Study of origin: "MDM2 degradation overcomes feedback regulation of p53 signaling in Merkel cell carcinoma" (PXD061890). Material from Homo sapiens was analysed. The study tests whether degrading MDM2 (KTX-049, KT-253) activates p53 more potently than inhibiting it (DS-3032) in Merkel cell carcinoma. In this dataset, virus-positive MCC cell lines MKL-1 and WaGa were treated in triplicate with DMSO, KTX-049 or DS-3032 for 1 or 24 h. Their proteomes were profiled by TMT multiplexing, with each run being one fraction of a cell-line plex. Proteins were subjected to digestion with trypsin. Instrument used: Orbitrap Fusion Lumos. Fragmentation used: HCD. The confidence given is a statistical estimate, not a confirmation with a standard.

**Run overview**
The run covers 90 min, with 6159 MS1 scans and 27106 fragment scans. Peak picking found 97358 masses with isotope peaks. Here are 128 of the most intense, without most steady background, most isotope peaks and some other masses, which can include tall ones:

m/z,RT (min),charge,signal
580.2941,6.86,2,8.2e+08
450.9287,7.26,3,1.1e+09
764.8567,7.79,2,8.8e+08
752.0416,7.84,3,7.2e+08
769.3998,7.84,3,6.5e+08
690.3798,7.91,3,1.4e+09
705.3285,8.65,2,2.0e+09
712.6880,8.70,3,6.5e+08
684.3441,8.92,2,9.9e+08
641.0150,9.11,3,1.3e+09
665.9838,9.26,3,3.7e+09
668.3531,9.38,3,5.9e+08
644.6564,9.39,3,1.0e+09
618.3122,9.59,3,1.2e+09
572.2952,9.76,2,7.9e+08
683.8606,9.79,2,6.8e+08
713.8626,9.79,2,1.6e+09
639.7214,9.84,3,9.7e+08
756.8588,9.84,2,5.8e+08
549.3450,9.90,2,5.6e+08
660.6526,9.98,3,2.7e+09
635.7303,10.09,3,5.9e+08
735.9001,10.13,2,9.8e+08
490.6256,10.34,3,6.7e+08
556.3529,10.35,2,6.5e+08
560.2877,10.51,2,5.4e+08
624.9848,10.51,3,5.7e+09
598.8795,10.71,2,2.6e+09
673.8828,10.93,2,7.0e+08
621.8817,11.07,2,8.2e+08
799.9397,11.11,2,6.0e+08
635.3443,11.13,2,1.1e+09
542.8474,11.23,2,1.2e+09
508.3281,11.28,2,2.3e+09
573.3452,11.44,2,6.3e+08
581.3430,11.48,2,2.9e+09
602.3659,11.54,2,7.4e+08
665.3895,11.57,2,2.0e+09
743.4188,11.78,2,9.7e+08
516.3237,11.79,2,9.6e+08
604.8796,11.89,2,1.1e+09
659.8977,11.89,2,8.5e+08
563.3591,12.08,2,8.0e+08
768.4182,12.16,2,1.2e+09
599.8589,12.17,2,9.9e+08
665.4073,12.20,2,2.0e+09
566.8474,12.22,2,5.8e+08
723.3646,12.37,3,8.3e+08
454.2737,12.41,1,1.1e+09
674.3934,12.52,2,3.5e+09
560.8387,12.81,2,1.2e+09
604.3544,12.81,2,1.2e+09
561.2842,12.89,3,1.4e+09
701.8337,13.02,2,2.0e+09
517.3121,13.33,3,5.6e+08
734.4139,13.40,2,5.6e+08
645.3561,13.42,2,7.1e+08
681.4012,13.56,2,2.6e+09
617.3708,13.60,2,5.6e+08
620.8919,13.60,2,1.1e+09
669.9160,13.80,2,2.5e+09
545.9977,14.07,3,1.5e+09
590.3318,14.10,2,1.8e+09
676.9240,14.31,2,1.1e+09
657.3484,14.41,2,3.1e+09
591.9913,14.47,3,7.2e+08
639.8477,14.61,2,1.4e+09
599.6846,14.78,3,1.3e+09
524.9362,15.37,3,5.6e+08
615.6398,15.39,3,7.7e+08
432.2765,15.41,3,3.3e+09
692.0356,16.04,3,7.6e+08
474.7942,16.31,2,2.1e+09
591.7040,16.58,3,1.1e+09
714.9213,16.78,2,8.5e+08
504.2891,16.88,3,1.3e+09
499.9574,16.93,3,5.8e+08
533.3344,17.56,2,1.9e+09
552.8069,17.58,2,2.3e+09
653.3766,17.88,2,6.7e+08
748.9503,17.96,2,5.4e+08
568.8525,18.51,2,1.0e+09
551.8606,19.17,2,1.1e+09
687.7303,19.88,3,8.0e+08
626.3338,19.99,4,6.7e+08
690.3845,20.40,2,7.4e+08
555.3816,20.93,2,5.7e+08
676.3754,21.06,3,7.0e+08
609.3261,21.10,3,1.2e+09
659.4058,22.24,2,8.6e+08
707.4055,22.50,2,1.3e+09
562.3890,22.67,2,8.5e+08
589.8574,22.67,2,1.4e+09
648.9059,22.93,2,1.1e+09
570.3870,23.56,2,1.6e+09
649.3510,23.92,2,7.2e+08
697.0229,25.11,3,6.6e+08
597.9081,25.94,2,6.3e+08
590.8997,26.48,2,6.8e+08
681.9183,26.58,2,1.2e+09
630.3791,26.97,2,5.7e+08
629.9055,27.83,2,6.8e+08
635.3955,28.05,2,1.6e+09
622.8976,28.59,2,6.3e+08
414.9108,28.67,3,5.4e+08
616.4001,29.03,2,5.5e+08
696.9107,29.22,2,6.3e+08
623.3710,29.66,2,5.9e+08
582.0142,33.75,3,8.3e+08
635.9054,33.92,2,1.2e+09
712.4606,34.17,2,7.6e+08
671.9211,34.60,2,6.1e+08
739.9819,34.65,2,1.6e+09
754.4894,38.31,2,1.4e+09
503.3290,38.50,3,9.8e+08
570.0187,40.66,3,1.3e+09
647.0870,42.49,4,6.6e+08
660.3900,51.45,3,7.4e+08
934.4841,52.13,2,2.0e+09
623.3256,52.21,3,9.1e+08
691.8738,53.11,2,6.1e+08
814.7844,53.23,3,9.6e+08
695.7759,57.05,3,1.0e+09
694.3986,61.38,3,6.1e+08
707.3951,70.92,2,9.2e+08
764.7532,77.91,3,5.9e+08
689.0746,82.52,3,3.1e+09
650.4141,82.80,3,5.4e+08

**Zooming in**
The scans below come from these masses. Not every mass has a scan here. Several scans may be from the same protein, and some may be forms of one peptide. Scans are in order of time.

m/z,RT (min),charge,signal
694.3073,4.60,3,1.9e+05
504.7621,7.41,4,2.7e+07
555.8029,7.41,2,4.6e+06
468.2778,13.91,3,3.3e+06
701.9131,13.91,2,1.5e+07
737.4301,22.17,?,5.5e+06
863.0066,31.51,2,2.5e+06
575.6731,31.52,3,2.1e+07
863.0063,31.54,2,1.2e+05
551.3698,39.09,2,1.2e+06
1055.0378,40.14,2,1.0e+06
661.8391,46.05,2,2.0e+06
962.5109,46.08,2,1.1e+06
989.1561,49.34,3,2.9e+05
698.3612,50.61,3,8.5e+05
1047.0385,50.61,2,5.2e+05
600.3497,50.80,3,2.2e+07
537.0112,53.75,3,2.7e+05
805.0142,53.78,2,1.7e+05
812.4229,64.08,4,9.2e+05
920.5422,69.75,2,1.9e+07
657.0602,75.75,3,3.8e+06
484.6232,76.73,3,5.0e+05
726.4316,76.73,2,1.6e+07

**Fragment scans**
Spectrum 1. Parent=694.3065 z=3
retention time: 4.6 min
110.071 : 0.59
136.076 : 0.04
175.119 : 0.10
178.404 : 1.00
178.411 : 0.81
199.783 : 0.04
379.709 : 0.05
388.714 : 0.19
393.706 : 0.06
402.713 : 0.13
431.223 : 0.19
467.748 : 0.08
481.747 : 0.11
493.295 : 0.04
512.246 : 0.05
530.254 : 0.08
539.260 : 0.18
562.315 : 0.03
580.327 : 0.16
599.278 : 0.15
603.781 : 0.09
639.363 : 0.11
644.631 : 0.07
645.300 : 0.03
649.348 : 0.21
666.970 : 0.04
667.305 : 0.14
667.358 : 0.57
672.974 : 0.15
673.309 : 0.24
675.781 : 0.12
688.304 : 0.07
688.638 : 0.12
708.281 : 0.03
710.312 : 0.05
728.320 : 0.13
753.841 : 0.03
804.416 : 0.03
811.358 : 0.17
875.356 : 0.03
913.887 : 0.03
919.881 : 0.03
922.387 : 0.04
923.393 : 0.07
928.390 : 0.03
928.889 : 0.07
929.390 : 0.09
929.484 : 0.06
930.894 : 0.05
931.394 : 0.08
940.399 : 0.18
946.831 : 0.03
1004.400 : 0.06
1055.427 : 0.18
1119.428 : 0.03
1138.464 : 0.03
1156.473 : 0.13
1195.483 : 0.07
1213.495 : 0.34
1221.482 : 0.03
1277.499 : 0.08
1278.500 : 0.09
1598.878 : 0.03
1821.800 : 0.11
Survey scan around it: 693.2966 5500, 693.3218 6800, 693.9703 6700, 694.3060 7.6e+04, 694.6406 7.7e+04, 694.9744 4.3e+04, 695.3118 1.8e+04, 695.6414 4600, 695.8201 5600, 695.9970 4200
Best candidate: [+304.2071]-STSSHGTDEM[+15.9949]ESSSYR
Estimated confidence: 99%
Peak identities:
110.07  H immonium
667.36  b4
1213.50  y11-CH4SO
673.31  prec-CH4SO+++ M+1
649.35  b4-H2O
431.22  b6++
1055.43  y9-CH4SO
539.26  b8++
940.40  y8-CH4SO
811.36  y7-CH4SO
580.33  b3
599.28  y5
672.97  prec-CH4SO+++
728.32  y6
1156.47  y10-CH4SO
402.71  b5++
688.64  prec-NH3+++
481.75  b7++
639.36  a4
175.12  y1
603.78  b9++
1278.50  y11 M+1
1277.50  y11
530.25  b8-H2O++
688.30  prec-H2O+++
1004.40  y8
393.71  b5-H2O++
512.25  y4
710.31  y6-H2O
493.30  b2
136.08  Y immonium
804.42  b5
562.32  b3-H2O
875.36  y7
1119.43  y9

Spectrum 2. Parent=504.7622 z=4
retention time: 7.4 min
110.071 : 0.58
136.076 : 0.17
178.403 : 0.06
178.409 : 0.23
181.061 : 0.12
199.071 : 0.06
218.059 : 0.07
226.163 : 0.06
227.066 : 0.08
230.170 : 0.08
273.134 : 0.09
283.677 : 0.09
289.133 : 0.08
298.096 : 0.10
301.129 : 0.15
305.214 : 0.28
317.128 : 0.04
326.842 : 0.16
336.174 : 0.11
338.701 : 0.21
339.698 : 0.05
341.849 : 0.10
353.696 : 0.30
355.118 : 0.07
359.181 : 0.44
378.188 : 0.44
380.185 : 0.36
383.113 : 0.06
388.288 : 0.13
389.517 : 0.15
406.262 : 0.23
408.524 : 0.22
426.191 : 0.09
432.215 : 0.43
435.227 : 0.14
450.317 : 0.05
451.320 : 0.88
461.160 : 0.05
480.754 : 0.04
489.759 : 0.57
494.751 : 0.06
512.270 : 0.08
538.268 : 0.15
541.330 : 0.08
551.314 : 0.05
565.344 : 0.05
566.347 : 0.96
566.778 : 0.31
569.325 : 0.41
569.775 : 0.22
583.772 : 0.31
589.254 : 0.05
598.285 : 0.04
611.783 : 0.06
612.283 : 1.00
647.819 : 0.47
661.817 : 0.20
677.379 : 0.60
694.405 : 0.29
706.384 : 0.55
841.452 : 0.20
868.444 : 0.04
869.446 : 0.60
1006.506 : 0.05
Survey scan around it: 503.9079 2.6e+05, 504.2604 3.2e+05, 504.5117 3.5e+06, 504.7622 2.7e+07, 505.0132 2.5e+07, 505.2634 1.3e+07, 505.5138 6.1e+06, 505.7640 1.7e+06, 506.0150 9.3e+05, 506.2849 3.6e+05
Best candidate: [+304.2071]-TYHYHC[+57.0215]GVQDK[+304.2071]
Estimated confidence: 99%
Peak identities:
612.28  b7++
566.35  y2
451.32  y1
869.45  b4
677.38  y3-NH3
110.07  H immonium
706.38  b3
569.33  b2
583.77  b6++
353.70  b3++
694.41  y3
305.21  whole tag
406.26  b1
408.52  b7+++
338.70  y3-H2O++
661.82  b8++
841.45  a4
136.08  Y immonium
389.52  b6+++
301.13  internal YH
435.23  b4++
336.17  b5+++
298.10  internal HC[+57.0215]
273.13  internal YH-CO
283.68  y2++
541.33  a2
355.12  internal HC[+57.0215]G
218.06  internal C[+57.0215]G
226.16  y1++
494.75  b5-H2O++
551.31  b2-H2O
461.16  internal YHC[+57.0215]
1006.51  b5
317.13  internal C[+57.0215]GV

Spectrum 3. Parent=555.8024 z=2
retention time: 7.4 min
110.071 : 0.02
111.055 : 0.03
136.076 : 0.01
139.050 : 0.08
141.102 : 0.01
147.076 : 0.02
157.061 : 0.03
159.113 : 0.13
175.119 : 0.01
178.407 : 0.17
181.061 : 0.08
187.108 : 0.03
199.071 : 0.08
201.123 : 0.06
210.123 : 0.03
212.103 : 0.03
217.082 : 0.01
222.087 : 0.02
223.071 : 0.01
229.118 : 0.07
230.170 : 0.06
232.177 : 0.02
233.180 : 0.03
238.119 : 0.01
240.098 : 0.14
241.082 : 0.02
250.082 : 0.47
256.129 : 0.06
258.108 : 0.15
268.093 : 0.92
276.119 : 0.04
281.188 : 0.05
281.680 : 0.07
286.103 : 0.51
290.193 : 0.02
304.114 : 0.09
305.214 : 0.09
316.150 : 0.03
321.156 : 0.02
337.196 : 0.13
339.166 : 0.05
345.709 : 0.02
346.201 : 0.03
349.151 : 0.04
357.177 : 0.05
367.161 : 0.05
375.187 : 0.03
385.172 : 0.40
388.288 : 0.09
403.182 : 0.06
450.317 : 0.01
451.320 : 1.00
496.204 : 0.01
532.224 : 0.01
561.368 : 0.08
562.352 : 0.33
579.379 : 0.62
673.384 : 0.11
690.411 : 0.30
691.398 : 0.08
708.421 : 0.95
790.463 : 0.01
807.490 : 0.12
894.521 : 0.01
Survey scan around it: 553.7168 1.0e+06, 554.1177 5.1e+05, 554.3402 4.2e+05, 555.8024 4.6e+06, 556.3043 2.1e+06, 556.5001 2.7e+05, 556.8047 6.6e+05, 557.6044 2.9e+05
Best candidate: [+42.0106]-SSSVEQK[+304.2071]
Estimated confidence: 99%
Peak identities:
451.32  y1
708.42  y3
579.38  y2
286.10  b3-H2O
385.17  b4-H2O
562.35  y2-NH3
690.41  y3-H2O
258.11  internal EQ
240.10  internal EQ-H2O
159.11  internal SV-CO
807.49  y4
304.11  b3
305.21  whole tag
561.37  y2-H2O
199.07  b2-H2O
691.40  y3-NH3
229.12  internal VE
403.18  b4
201.12  internal VE-CO
339.17  internal VEQ-H2O
357.18  internal VEQ
276.12  a3
375.19  a4
187.11  internal SV
316.15  internal SVE
894.52  y5
532.22  b5
217.08  b2
790.46  y4-NH3

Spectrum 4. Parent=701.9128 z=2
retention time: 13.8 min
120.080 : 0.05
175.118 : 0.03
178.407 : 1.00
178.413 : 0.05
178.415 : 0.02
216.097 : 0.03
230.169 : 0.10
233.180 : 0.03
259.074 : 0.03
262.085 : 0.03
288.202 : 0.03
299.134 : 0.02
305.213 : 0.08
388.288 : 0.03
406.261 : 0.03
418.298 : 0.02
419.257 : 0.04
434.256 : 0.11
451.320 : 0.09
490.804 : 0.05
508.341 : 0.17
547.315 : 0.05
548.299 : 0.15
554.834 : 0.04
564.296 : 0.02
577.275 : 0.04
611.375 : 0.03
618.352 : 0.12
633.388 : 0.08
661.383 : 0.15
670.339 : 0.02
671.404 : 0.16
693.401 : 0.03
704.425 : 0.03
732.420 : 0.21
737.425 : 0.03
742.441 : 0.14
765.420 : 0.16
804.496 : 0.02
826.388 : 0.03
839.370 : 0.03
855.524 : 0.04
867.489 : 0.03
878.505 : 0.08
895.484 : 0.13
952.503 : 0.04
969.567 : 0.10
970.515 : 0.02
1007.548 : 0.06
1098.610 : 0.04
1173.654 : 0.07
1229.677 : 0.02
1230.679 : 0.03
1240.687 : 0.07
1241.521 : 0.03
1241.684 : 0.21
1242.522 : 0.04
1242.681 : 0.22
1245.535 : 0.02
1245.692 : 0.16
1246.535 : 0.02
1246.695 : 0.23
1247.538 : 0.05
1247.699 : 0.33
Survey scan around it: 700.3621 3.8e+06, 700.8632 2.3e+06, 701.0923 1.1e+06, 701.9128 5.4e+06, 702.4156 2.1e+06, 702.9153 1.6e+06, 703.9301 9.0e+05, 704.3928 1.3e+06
Best candidate: [+304.2071]-ENLAYGK[+304.2071]
Estimated confidence: 99%
Peak identities:
732.42  b4
508.34  y2
671.40  y3
661.38  b3
548.30  b2
742.44  y4
895.48  b5
434.26  b1
969.57  y6
451.32  y1
633.39  a3
305.21  whole tag
952.50  b6
855.52  y5
867.49  a5
693.40  prec-NH3++
406.26  a1
704.43  a4
Probably mixed in: [+304.2071]-GSDFDC[+57.0215]ELR, 2+, precursor 701.83. Ions: y1 175.12, y2 288.20, b3 564.30, y4 577.28, b5 826.39, y6 839.37

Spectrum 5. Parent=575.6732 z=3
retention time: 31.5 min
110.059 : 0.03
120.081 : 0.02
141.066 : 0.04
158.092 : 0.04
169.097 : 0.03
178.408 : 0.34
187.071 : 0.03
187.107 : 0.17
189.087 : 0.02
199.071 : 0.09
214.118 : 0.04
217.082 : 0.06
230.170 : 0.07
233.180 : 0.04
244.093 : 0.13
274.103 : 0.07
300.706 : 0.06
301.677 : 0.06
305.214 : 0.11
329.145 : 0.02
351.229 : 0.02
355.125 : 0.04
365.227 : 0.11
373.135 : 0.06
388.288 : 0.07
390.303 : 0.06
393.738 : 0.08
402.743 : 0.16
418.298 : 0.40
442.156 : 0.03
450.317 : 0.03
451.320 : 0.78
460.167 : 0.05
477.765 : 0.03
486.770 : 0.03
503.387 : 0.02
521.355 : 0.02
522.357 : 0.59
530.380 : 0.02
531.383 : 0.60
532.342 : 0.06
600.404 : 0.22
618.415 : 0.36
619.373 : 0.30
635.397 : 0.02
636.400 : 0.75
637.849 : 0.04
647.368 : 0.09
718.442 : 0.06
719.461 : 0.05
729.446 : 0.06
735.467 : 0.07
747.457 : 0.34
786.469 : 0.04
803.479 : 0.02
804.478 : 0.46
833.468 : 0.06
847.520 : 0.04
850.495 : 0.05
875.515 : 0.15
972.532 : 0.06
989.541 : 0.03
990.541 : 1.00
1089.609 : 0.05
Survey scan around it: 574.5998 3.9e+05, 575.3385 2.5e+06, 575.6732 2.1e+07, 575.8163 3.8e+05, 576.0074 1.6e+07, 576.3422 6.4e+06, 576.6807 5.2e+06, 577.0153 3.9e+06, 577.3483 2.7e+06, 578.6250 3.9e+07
Best candidate: [+304.2071]-LLSEGADVNAK[+304.2071]
Estimated confidence: 99%
Peak identities:
990.54  b7
451.32  y1
636.40  y3
531.38  b2
522.36  y2
804.48  b5
418.30  b1
618.42  b3
747.46  b4
619.37  y3-NH3
600.40  b3-H2O
875.52  b6
244.09  internal GAD
305.21  whole tag
199.07  internal SE-H2O
274.10  internal SEG
735.47  y4
718.44  y4-NH3
390.30  a1
729.45  b4-H2O
833.47  y5-NH3
373.14  internal EGAD
217.08  internal SE
972.53  b7-H2O
850.50  y5
1089.61  b8
719.46  a4
847.52  a6
786.47  b5-H2O
214.12  internal VN
187.07  internal EG
189.09  internal SE-CO
503.39  a2
329.15  internal DVN

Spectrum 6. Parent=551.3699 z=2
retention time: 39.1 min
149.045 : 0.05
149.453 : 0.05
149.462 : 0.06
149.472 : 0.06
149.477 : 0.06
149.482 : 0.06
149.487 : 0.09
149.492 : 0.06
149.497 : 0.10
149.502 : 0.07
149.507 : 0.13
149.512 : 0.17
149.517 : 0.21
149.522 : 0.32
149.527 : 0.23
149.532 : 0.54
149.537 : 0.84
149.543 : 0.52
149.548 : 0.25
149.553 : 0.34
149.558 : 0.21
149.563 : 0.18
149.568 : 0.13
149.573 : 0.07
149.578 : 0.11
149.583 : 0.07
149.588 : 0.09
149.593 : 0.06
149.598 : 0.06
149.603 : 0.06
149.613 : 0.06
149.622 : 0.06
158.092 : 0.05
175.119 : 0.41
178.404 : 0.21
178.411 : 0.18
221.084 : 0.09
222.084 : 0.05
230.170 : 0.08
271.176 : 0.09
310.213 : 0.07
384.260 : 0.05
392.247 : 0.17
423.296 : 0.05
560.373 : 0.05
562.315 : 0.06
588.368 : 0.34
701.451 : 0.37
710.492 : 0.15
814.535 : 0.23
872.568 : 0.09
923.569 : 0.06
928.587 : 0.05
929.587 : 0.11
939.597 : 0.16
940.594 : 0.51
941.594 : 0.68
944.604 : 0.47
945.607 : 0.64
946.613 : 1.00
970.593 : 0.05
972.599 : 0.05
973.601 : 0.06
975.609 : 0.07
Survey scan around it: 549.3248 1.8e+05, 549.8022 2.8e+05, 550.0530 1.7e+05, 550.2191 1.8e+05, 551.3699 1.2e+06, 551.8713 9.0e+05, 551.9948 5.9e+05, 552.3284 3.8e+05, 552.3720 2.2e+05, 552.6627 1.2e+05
Best candidate: [+304.2071]-SPVILLR
Estimated confidence: 95%
Peak identities:
175.12  y1
701.45  b4
588.37  b3
814.54  b5
392.25  b1
710.49  y6
271.18  y2-NH3
158.09  y1-NH3
560.37  a3
384.26  y3-NH3

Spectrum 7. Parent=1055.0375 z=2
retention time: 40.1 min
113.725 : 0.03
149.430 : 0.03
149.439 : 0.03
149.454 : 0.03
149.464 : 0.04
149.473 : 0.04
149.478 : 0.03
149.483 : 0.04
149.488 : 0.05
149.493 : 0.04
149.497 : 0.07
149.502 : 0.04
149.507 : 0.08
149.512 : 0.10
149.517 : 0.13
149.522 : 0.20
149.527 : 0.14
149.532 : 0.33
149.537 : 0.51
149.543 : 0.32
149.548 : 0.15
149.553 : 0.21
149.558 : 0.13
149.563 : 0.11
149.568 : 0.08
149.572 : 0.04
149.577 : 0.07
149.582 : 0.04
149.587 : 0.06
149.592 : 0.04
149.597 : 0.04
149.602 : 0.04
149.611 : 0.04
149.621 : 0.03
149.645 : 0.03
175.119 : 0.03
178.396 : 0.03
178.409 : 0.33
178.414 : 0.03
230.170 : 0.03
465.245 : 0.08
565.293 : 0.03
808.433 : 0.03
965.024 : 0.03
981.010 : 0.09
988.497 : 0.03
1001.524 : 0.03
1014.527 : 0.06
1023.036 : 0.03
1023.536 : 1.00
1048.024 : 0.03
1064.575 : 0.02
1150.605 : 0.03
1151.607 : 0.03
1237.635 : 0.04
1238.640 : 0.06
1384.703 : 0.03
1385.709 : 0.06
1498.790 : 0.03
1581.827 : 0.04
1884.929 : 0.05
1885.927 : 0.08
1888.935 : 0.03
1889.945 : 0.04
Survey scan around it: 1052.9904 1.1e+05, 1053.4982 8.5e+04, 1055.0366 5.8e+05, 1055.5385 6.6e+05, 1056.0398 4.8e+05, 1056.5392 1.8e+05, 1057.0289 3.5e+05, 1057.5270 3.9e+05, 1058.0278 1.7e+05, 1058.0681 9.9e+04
Best candidate: [+304.2071]-C[+57.0215]M[+15.9949]LFSSGTVQLTTTSR
Estimated confidence: 90%
Peak identities:
465.25  b1
1238.64  y12 M+1
1237.64  y12
1581.83  b12-CH4SO
175.12  y1
1023.04  prec-CH4SO++
1151.61  y11 M+1
1384.70  y13
1150.61  y11
808.43  b4-CH4SO
565.29  y5

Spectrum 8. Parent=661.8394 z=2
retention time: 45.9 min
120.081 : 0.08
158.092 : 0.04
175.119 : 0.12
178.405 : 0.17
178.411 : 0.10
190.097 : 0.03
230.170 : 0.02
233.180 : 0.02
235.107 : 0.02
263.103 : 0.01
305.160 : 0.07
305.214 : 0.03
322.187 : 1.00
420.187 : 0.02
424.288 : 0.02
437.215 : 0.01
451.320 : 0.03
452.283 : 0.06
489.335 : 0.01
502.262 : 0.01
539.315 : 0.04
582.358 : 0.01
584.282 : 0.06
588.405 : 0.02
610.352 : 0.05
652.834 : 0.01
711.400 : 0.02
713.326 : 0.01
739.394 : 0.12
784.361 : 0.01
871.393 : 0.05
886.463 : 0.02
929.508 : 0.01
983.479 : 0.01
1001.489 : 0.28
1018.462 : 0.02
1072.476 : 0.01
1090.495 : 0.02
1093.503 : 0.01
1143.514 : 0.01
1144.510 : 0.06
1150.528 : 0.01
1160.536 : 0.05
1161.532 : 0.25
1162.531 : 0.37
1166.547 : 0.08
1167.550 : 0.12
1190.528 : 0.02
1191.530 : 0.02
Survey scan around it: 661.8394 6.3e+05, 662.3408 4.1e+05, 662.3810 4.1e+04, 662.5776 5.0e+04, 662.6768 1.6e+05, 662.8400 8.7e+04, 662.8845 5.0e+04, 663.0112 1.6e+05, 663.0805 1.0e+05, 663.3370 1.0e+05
Best candidate: [+304.2071]-FSAEFDFR
Estimated confidence: 99%
Peak identities:
322.19  y2
1001.49  b6
739.39  b4
175.12  y1
120.08  F immonium
305.16  y2-NH3
452.28  b1
584.28  y4
871.39  y7
610.35  b3
158.09  y1-NH3
539.32  b2
305.21  whole tag
886.46  b5
424.29  a1
420.19  y3-NH3
235.11  internal FD-CO
711.40  a4
784.36  y6
263.10  internal FD
582.36  a3
437.22  y3
652.83  prec-H2O++
713.33  y5
983.48  b6-H2O

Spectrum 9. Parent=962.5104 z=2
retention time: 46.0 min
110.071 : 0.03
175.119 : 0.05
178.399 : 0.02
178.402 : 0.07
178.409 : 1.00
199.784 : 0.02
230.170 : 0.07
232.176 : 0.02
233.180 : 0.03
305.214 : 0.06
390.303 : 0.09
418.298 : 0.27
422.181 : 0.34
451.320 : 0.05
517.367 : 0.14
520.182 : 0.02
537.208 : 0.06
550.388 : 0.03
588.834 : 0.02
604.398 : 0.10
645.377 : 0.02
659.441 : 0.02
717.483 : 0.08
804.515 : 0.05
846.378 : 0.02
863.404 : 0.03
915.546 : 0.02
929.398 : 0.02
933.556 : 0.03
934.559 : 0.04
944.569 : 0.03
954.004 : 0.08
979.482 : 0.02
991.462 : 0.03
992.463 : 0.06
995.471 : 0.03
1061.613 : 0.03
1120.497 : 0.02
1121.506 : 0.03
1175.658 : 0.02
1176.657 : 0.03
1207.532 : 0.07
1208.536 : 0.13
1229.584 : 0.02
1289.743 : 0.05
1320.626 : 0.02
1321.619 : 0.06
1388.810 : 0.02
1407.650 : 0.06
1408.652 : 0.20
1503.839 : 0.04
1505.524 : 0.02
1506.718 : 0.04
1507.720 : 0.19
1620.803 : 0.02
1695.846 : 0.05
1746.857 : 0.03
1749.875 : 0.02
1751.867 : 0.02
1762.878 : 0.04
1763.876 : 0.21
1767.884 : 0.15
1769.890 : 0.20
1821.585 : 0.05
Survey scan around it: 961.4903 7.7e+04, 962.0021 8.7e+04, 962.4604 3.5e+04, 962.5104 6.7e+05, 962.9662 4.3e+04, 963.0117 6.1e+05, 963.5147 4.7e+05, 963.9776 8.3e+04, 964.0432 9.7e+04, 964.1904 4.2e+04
Best candidate: [+304.2071]-LVSLSEQNLVDC[+57.0215]SR
Estimated confidence: 99%
Peak identities:
422.18  y3
418.30  b1
517.37  b2
604.40  b3
390.30  a1
954.00  prec-NH3++
717.48  b4
1207.53  y10
537.21  y4
305.21  whole tag
1407.65  y12
175.12  y1
804.52  b5
1506.72  y13
933.56  b6
991.46  y8
1176.66  b8 M+1
1121.51  y9 M+1
1061.61  b7
863.40  y7
1320.63  y11
1175.66  b8
520.18  y4-NH3
1120.50  y9
915.55  b6-H2O
846.38  y7-NH3

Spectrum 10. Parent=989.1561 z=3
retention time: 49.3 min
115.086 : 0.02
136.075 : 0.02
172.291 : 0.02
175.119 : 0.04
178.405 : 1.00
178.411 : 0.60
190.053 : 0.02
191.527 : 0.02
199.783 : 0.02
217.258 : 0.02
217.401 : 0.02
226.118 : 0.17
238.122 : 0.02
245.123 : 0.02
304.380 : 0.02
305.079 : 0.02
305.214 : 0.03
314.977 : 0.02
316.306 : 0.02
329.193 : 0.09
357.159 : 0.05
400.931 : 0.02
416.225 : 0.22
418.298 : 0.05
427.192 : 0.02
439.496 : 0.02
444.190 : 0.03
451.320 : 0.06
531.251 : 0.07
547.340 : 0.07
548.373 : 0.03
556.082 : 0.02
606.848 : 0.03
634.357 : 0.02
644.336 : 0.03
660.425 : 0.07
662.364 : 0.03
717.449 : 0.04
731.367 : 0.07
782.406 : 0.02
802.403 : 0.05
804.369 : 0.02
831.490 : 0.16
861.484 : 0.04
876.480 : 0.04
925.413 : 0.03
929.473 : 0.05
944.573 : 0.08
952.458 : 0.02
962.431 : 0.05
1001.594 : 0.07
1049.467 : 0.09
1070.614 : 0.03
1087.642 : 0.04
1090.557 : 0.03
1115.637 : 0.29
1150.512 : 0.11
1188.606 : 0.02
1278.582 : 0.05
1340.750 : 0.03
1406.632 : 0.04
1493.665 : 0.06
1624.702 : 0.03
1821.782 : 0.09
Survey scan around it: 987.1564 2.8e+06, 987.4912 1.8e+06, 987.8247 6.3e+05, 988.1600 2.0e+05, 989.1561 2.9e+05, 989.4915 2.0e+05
Best candidate: [+304.2071]-LELGNLGNPQMSQQTSC[+57.0215]ASLDSPGR picked at isotope +1
Estimated confidence: 99%
Peak identities:
1115.64  b8
416.23  y4
831.49  b5
1150.51  y11
329.19  y3
1049.47  y10
944.57  b6
731.37  y7
547.34  b2
1001.59  b7
660.43  b3
531.25  y5
1493.67  y14
802.40  y8
357.16  internal PQM
1278.58  y12
418.30  b1
962.43  y9
175.12  y1
1087.64  a8
1406.63  y13
717.45  b4
1624.70  y15
644.34  y6
1340.75  b10
305.21  whole tag
925.41  y17++
444.19  internal PQMS

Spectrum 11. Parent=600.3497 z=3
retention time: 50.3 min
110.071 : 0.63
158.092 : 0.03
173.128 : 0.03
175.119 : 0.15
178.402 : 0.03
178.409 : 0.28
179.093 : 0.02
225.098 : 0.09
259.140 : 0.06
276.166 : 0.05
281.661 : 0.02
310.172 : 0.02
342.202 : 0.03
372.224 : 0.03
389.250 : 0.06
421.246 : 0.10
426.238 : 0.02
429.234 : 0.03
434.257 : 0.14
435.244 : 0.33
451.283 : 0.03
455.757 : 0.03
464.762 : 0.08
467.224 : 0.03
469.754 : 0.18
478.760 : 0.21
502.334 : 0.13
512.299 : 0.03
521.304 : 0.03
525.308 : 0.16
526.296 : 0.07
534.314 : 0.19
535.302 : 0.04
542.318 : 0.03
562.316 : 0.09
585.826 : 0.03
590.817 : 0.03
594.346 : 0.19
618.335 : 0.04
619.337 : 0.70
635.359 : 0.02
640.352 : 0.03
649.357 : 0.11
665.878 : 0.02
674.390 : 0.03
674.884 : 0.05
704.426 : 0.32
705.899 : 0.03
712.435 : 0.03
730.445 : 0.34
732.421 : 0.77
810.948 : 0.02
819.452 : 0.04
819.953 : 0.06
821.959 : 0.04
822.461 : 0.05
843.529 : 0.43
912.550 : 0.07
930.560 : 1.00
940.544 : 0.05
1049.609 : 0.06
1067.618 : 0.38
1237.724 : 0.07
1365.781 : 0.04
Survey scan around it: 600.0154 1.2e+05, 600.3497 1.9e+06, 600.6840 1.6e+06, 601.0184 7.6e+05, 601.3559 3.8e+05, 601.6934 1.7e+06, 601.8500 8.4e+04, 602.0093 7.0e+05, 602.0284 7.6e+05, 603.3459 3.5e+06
Best candidate: [+304.2071]-EQGIHSLEVLITR
Estimated confidence: 99%
Peak identities:
930.56  y8
732.42  b4
619.34  b3
110.07  H immonium
843.53  y7
1067.62  y9
730.45  y6
435.24  b5++
704.43  a4
478.76  b6++
594.35  prec-H2O+++
534.31  y9++
469.75  b6-H2O++
525.31  y9-H2O++
175.12  y1
434.26  b1
502.33  y4
649.36  b9++
225.10  internal HS
562.32  b2
912.55  y8-H2O
1237.72  y11
526.30  b7-H2O++
389.25  y3
259.14  y2-NH3
1049.61  y9-H2O
276.17  y2
674.88  y12-NH3++
535.30  b7++
1365.78  y12
674.39  y12-H2O++
342.20  internal LEV
429.23  internal SLEV
705.90  b10++
158.09  y1-NH3
712.44  y6-H2O
372.22  y3-NH3
467.22  internal HSLE
640.35  b9-H2O++
590.82  b8-H2O++
426.24  b5-H2O++

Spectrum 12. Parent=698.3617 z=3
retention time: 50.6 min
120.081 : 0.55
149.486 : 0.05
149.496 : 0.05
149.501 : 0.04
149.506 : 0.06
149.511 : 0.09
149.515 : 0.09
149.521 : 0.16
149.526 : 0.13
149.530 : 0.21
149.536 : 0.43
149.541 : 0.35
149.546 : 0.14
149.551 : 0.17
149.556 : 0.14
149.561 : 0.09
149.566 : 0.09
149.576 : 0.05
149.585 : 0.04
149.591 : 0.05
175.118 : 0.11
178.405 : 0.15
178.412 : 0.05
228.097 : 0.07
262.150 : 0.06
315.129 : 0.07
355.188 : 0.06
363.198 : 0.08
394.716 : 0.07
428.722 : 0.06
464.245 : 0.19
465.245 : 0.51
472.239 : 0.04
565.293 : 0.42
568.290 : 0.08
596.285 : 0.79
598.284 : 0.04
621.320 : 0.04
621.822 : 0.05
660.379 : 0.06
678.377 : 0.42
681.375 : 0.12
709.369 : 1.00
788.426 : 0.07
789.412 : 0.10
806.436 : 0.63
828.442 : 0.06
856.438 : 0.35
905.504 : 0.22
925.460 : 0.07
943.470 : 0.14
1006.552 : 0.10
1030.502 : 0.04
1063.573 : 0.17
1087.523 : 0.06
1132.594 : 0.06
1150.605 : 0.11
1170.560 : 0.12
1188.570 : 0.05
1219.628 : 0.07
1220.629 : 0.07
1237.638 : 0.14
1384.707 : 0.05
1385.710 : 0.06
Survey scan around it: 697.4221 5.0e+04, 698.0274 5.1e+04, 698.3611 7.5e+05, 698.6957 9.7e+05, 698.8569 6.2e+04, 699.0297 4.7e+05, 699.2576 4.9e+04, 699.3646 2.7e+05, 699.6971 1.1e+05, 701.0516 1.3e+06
Compared with scan 7, this peptide measures about 16.00 Da lighter. Recurring here: that scan's b1, y1, y5, y11, y12 and y13.
Best candidate: [+304.2071]-C[+57.0215]MLFSSGTVQLTTTSR
Estimated confidence: 99%
Peak identities:
709.37  b3
596.29  b2
806.44  y7
120.08  F immonium
465.25  b1
565.29  y5
678.38  y6
856.44  b4
905.50  y8
464.25  y4
1063.57  y10
1237.64  y12
943.47  b5
1170.56  b8-H2O
681.38  a3
1150.61  y11
175.12  y1
789.41  y7-NH3
1006.55  y9
363.20  y3
568.29  a2
788.43  y7-H2O
925.46  b5-H2O
1220.63  y12-H2O M+1
1219.63  y12-H2O
394.72  y7-H2O++
1385.71  y13 M+1
1132.59  y11-H2O
828.44  a4
1087.52  b7
262.15  y2
1188.57  b8
1384.71  y13
1030.50  b6

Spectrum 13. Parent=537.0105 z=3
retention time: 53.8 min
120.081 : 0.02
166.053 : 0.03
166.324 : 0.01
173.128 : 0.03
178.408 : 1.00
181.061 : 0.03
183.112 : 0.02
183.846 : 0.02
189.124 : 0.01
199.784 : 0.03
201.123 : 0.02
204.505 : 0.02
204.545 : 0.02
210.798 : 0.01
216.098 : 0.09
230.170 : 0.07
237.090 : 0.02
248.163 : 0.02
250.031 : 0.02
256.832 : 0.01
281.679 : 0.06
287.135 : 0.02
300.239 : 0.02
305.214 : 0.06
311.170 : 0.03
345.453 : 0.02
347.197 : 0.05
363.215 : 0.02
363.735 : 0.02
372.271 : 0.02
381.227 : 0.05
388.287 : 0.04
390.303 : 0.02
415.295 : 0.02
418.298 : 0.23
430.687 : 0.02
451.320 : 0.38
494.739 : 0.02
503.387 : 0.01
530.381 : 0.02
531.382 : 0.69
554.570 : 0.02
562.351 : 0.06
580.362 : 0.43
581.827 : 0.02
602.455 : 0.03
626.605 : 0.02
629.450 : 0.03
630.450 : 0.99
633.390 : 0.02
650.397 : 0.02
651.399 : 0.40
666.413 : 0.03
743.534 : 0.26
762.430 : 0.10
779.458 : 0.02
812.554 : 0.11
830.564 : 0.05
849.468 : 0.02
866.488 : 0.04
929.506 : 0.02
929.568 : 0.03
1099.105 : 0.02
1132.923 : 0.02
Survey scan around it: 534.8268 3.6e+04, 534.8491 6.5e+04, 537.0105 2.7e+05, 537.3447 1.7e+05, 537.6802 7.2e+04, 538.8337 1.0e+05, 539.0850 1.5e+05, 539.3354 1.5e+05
Best candidate: [+304.2071]-LLVLSQAEK[+304.2071]
Estimated confidence: 99%
Peak identities:
630.45  b3
531.38  b2
580.36  y2
651.40  y3
451.32  y1
743.53  b4
418.30  b1
812.55  b5-H2O
762.43  y4-NH3
216.10  internal SQ
562.35  y2-H2O
305.21  whole tag
281.68  y2-H2O++
381.23  y4-H2O++
830.56  b5
866.49  y5
602.46  a3
173.13  internal LS-CO
201.12  internal LS
287.14  internal SQA
390.30  a1
779.46  y4
633.39  y3-H2O
849.47  y5-NH3
183.11  internal LS-H2O
503.39  a2

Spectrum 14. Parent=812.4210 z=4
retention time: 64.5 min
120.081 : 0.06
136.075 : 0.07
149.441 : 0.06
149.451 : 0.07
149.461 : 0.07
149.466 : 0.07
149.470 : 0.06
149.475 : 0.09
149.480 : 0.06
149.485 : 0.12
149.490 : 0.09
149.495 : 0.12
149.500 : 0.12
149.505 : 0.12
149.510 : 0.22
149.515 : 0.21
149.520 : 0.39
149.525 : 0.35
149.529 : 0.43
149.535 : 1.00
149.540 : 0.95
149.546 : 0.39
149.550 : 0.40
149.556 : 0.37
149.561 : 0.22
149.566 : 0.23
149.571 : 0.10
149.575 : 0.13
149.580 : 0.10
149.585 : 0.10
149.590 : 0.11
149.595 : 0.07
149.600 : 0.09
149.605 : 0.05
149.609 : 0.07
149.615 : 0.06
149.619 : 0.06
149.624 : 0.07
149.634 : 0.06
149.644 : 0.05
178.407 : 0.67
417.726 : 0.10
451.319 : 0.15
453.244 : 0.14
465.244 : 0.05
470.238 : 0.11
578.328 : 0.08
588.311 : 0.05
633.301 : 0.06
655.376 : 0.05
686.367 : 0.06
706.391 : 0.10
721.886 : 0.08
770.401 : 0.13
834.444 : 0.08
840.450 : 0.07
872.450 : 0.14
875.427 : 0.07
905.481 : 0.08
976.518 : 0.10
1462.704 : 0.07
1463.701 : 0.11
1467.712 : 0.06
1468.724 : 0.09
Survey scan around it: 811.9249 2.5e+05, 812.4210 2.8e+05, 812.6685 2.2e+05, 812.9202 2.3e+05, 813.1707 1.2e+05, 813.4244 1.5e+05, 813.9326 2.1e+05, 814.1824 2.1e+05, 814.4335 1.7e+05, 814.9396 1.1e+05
Best candidate: [+304.2071]-C[+57.0215]LQQAAQANDVPPFQYIEVN[+0.9840]GM[+15.9949]K[+304.2071]
Estimated confidence: 85%
Peak identities:
451.32  y1
872.45  y12++
770.40  y4
976.52  b6
706.39  b3
905.48  b5
578.33  b2
834.44  b4
840.45  y12-CH4SO++
136.08  Y immonium
120.08  F immonium
465.24  b1
655.38  y3

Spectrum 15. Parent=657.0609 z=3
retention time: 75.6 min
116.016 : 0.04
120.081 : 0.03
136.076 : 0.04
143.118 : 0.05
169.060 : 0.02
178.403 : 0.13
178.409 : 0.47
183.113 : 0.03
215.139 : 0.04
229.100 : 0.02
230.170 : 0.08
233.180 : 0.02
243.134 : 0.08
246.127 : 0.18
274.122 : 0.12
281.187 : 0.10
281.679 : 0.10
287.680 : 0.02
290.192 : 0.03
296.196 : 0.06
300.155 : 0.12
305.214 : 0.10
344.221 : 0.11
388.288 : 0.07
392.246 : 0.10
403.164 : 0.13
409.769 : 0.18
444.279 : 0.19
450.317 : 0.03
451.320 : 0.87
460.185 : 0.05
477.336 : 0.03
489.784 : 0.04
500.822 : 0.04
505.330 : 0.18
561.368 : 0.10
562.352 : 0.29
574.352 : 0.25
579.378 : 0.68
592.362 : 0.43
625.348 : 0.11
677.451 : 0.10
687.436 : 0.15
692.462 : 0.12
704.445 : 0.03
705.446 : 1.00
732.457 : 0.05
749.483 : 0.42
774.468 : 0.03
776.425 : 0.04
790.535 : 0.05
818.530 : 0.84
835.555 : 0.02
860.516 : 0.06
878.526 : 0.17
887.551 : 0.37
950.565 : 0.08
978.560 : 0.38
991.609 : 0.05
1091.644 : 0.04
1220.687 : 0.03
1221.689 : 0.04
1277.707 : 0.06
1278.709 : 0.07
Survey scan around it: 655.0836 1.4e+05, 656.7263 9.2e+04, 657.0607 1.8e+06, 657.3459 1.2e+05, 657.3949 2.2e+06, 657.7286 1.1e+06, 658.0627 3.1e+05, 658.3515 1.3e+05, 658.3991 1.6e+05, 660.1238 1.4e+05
Best candidate: [+304.2071]-SISLLC[+57.0215]LEGLQK[+304.2071]
Estimated confidence: 99%
Peak identities:
705.45  b4
451.32  y1
818.53  b5
579.38  y2
592.36  b3
749.48  y4
978.56  b6
562.35  y2-NH3
574.35  b3-H2O
505.33  b2
246.13  internal LC[+57.0215]-CO
878.53  y5
687.44  b4-H2O
403.16  internal C[+57.0215]LE
300.16  internal LEG
692.46  y3
274.12  internal LC[+57.0215]
677.45  a4
561.37  y2-H2O
281.68  y2-NH3++
305.21  whole tag
392.25  b1
950.57  a6
243.13  internal LE
1278.71  b9 M+1
1277.71  b9
860.52  y5-H2O
460.19  internal C[+57.0215]LEG
732.46  y4-NH3
790.54  a5
991.61  y6
215.14  internal LE-CO
1221.69  b8 M+1
1091.64  b7
1220.69  b8
290.19  y2++
477.34  a2

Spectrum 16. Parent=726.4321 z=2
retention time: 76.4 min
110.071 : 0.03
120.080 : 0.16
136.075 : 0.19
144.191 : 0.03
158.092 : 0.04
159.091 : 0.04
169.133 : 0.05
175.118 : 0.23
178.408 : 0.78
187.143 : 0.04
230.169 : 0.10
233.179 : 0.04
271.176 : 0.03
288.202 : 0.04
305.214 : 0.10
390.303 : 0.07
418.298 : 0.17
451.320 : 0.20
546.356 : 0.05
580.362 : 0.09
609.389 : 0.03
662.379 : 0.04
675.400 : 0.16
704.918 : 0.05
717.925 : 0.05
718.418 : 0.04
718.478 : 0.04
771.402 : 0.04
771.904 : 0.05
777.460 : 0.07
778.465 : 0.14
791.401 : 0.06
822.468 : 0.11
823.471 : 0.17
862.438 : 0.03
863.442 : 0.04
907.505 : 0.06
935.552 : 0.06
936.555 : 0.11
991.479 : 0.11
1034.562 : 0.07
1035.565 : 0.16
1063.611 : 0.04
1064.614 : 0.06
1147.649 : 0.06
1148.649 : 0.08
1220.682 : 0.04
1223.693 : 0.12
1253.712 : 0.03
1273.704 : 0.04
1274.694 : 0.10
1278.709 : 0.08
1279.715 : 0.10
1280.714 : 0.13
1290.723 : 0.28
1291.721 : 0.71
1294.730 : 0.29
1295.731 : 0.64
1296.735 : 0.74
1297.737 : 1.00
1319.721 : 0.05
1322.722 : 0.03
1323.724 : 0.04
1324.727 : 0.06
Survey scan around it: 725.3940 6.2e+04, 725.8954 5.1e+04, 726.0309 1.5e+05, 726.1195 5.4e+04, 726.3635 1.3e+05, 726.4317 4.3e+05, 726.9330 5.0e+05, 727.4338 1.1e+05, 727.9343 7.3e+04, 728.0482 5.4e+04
Best candidate: [+304.2071]-LQEFLQTLR
Estimated confidence: 99%
Peak identities:
175.12  y1
418.30  b1
120.08  F immonium
675.40  b3
822.47  b4
305.21  whole tag
1034.56  y8
390.30  a1
777.46  y6
935.55  b5
546.36  b2
288.20  y2
158.09  y1-NH3
1063.61  b6
271.18  y2-NH3

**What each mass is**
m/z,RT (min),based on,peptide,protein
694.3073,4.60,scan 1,[+304.2071]-STSSHGTDEM[+15.9949]ESSSYR,PHF6
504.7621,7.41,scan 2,[+304.2071]-TYHYHC[+57.0215]GVQDK[+304.2071],PHF6
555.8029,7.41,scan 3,[+42.0106]-SSSVEQK[+304.2071],PHF6
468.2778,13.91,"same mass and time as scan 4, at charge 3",[+304.2071]-ENLAYGK[+304.2071],FANCI
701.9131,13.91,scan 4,[+304.2071]-ENLAYGK[+304.2071],FANCI
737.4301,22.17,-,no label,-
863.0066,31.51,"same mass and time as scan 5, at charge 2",[+304.2071]-LLSEGADVNAK[+304.2071],CLPB
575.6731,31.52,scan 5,[+304.2071]-LLSEGADVNAK[+304.2071],CLPB
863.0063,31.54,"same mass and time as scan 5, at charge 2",[+304.2071]-LLSEGADVNAK[+304.2071],CLPB
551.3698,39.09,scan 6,[+304.2071]-SPVILLR,FANCI
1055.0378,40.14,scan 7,[+304.2071]-C[+57.0215]M[+15.9949]LFSSGTVQLTTTSR,PHF6
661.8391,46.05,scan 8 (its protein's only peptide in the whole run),[+304.2071]-FSAEFDFR,PROS1 (rests on one peptide)
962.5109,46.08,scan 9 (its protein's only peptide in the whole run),[+304.2071]-LVSLSEQNLVDC[+57.0215]SR,CTSV (rests on one peptide)
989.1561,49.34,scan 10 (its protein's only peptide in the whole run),[+304.2071]-LELGNLGNPQMSQQTSC[+57.0215]ASLDSPGR picked at isotope +1,ORC1 (rests on one peptide)
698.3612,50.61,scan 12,[+304.2071]-C[+57.0215]MLFSSGTVQLTTTSR,PHF6
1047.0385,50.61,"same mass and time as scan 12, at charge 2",[+304.2071]-C[+57.0215]MLFSSGTVQLTTTSR,PHF6
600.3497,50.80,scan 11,[+304.2071]-EQGIHSLEVLITR,a variant or close relative of CLPB
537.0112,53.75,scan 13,[+304.2071]-LLVLSQAEK[+304.2071],FANCI
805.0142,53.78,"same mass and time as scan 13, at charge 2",[+304.2071]-LLVLSQAEK[+304.2071],FANCI
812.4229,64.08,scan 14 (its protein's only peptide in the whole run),[+304.2071]-C[+57.0215]LQQAAQANDVPPFQYIEVN[+0.9840]GM[+15.9949]K[+304.2071],ORC1 (rests on one peptide)
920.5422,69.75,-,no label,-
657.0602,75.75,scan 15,[+304.2071]-SISLLC[+57.0215]LEGLQK[+304.2071],FANCI
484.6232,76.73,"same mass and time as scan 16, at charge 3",[+304.2071]-LQEFLQTLR,FANCI
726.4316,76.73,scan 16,[+304.2071]-LQEFLQTLR,FANCI

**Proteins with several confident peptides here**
- Scans 1, 2, 3, 7 and 12: 4 peptides of PHD finger protein 6 (PHF6, Q8IWS0). These scans cover residues 2-8, 181-196, 242-257 and 300-310 of its 365 residues.
- Scans 4, 6, 13, 15 and 16: 5 peptides of Fanconi anemia group I protein (FANCI, Q9NVI1). These scans cover residues 17-25, 142-148, 903-914, 1041-1047 and 1086-1094 of its 1328 residues.
- Scans 5 and 11: 2 peptides of Mitochondrial disaggregase (CLPB, Q9H078) or of its close relatives.
- Scans 10 and 14: 2 peptides of Origin recognition complex subunit 1 (ORC1, Q13415). These scans cover residues 237-261 and 550-572 of its 861 residues.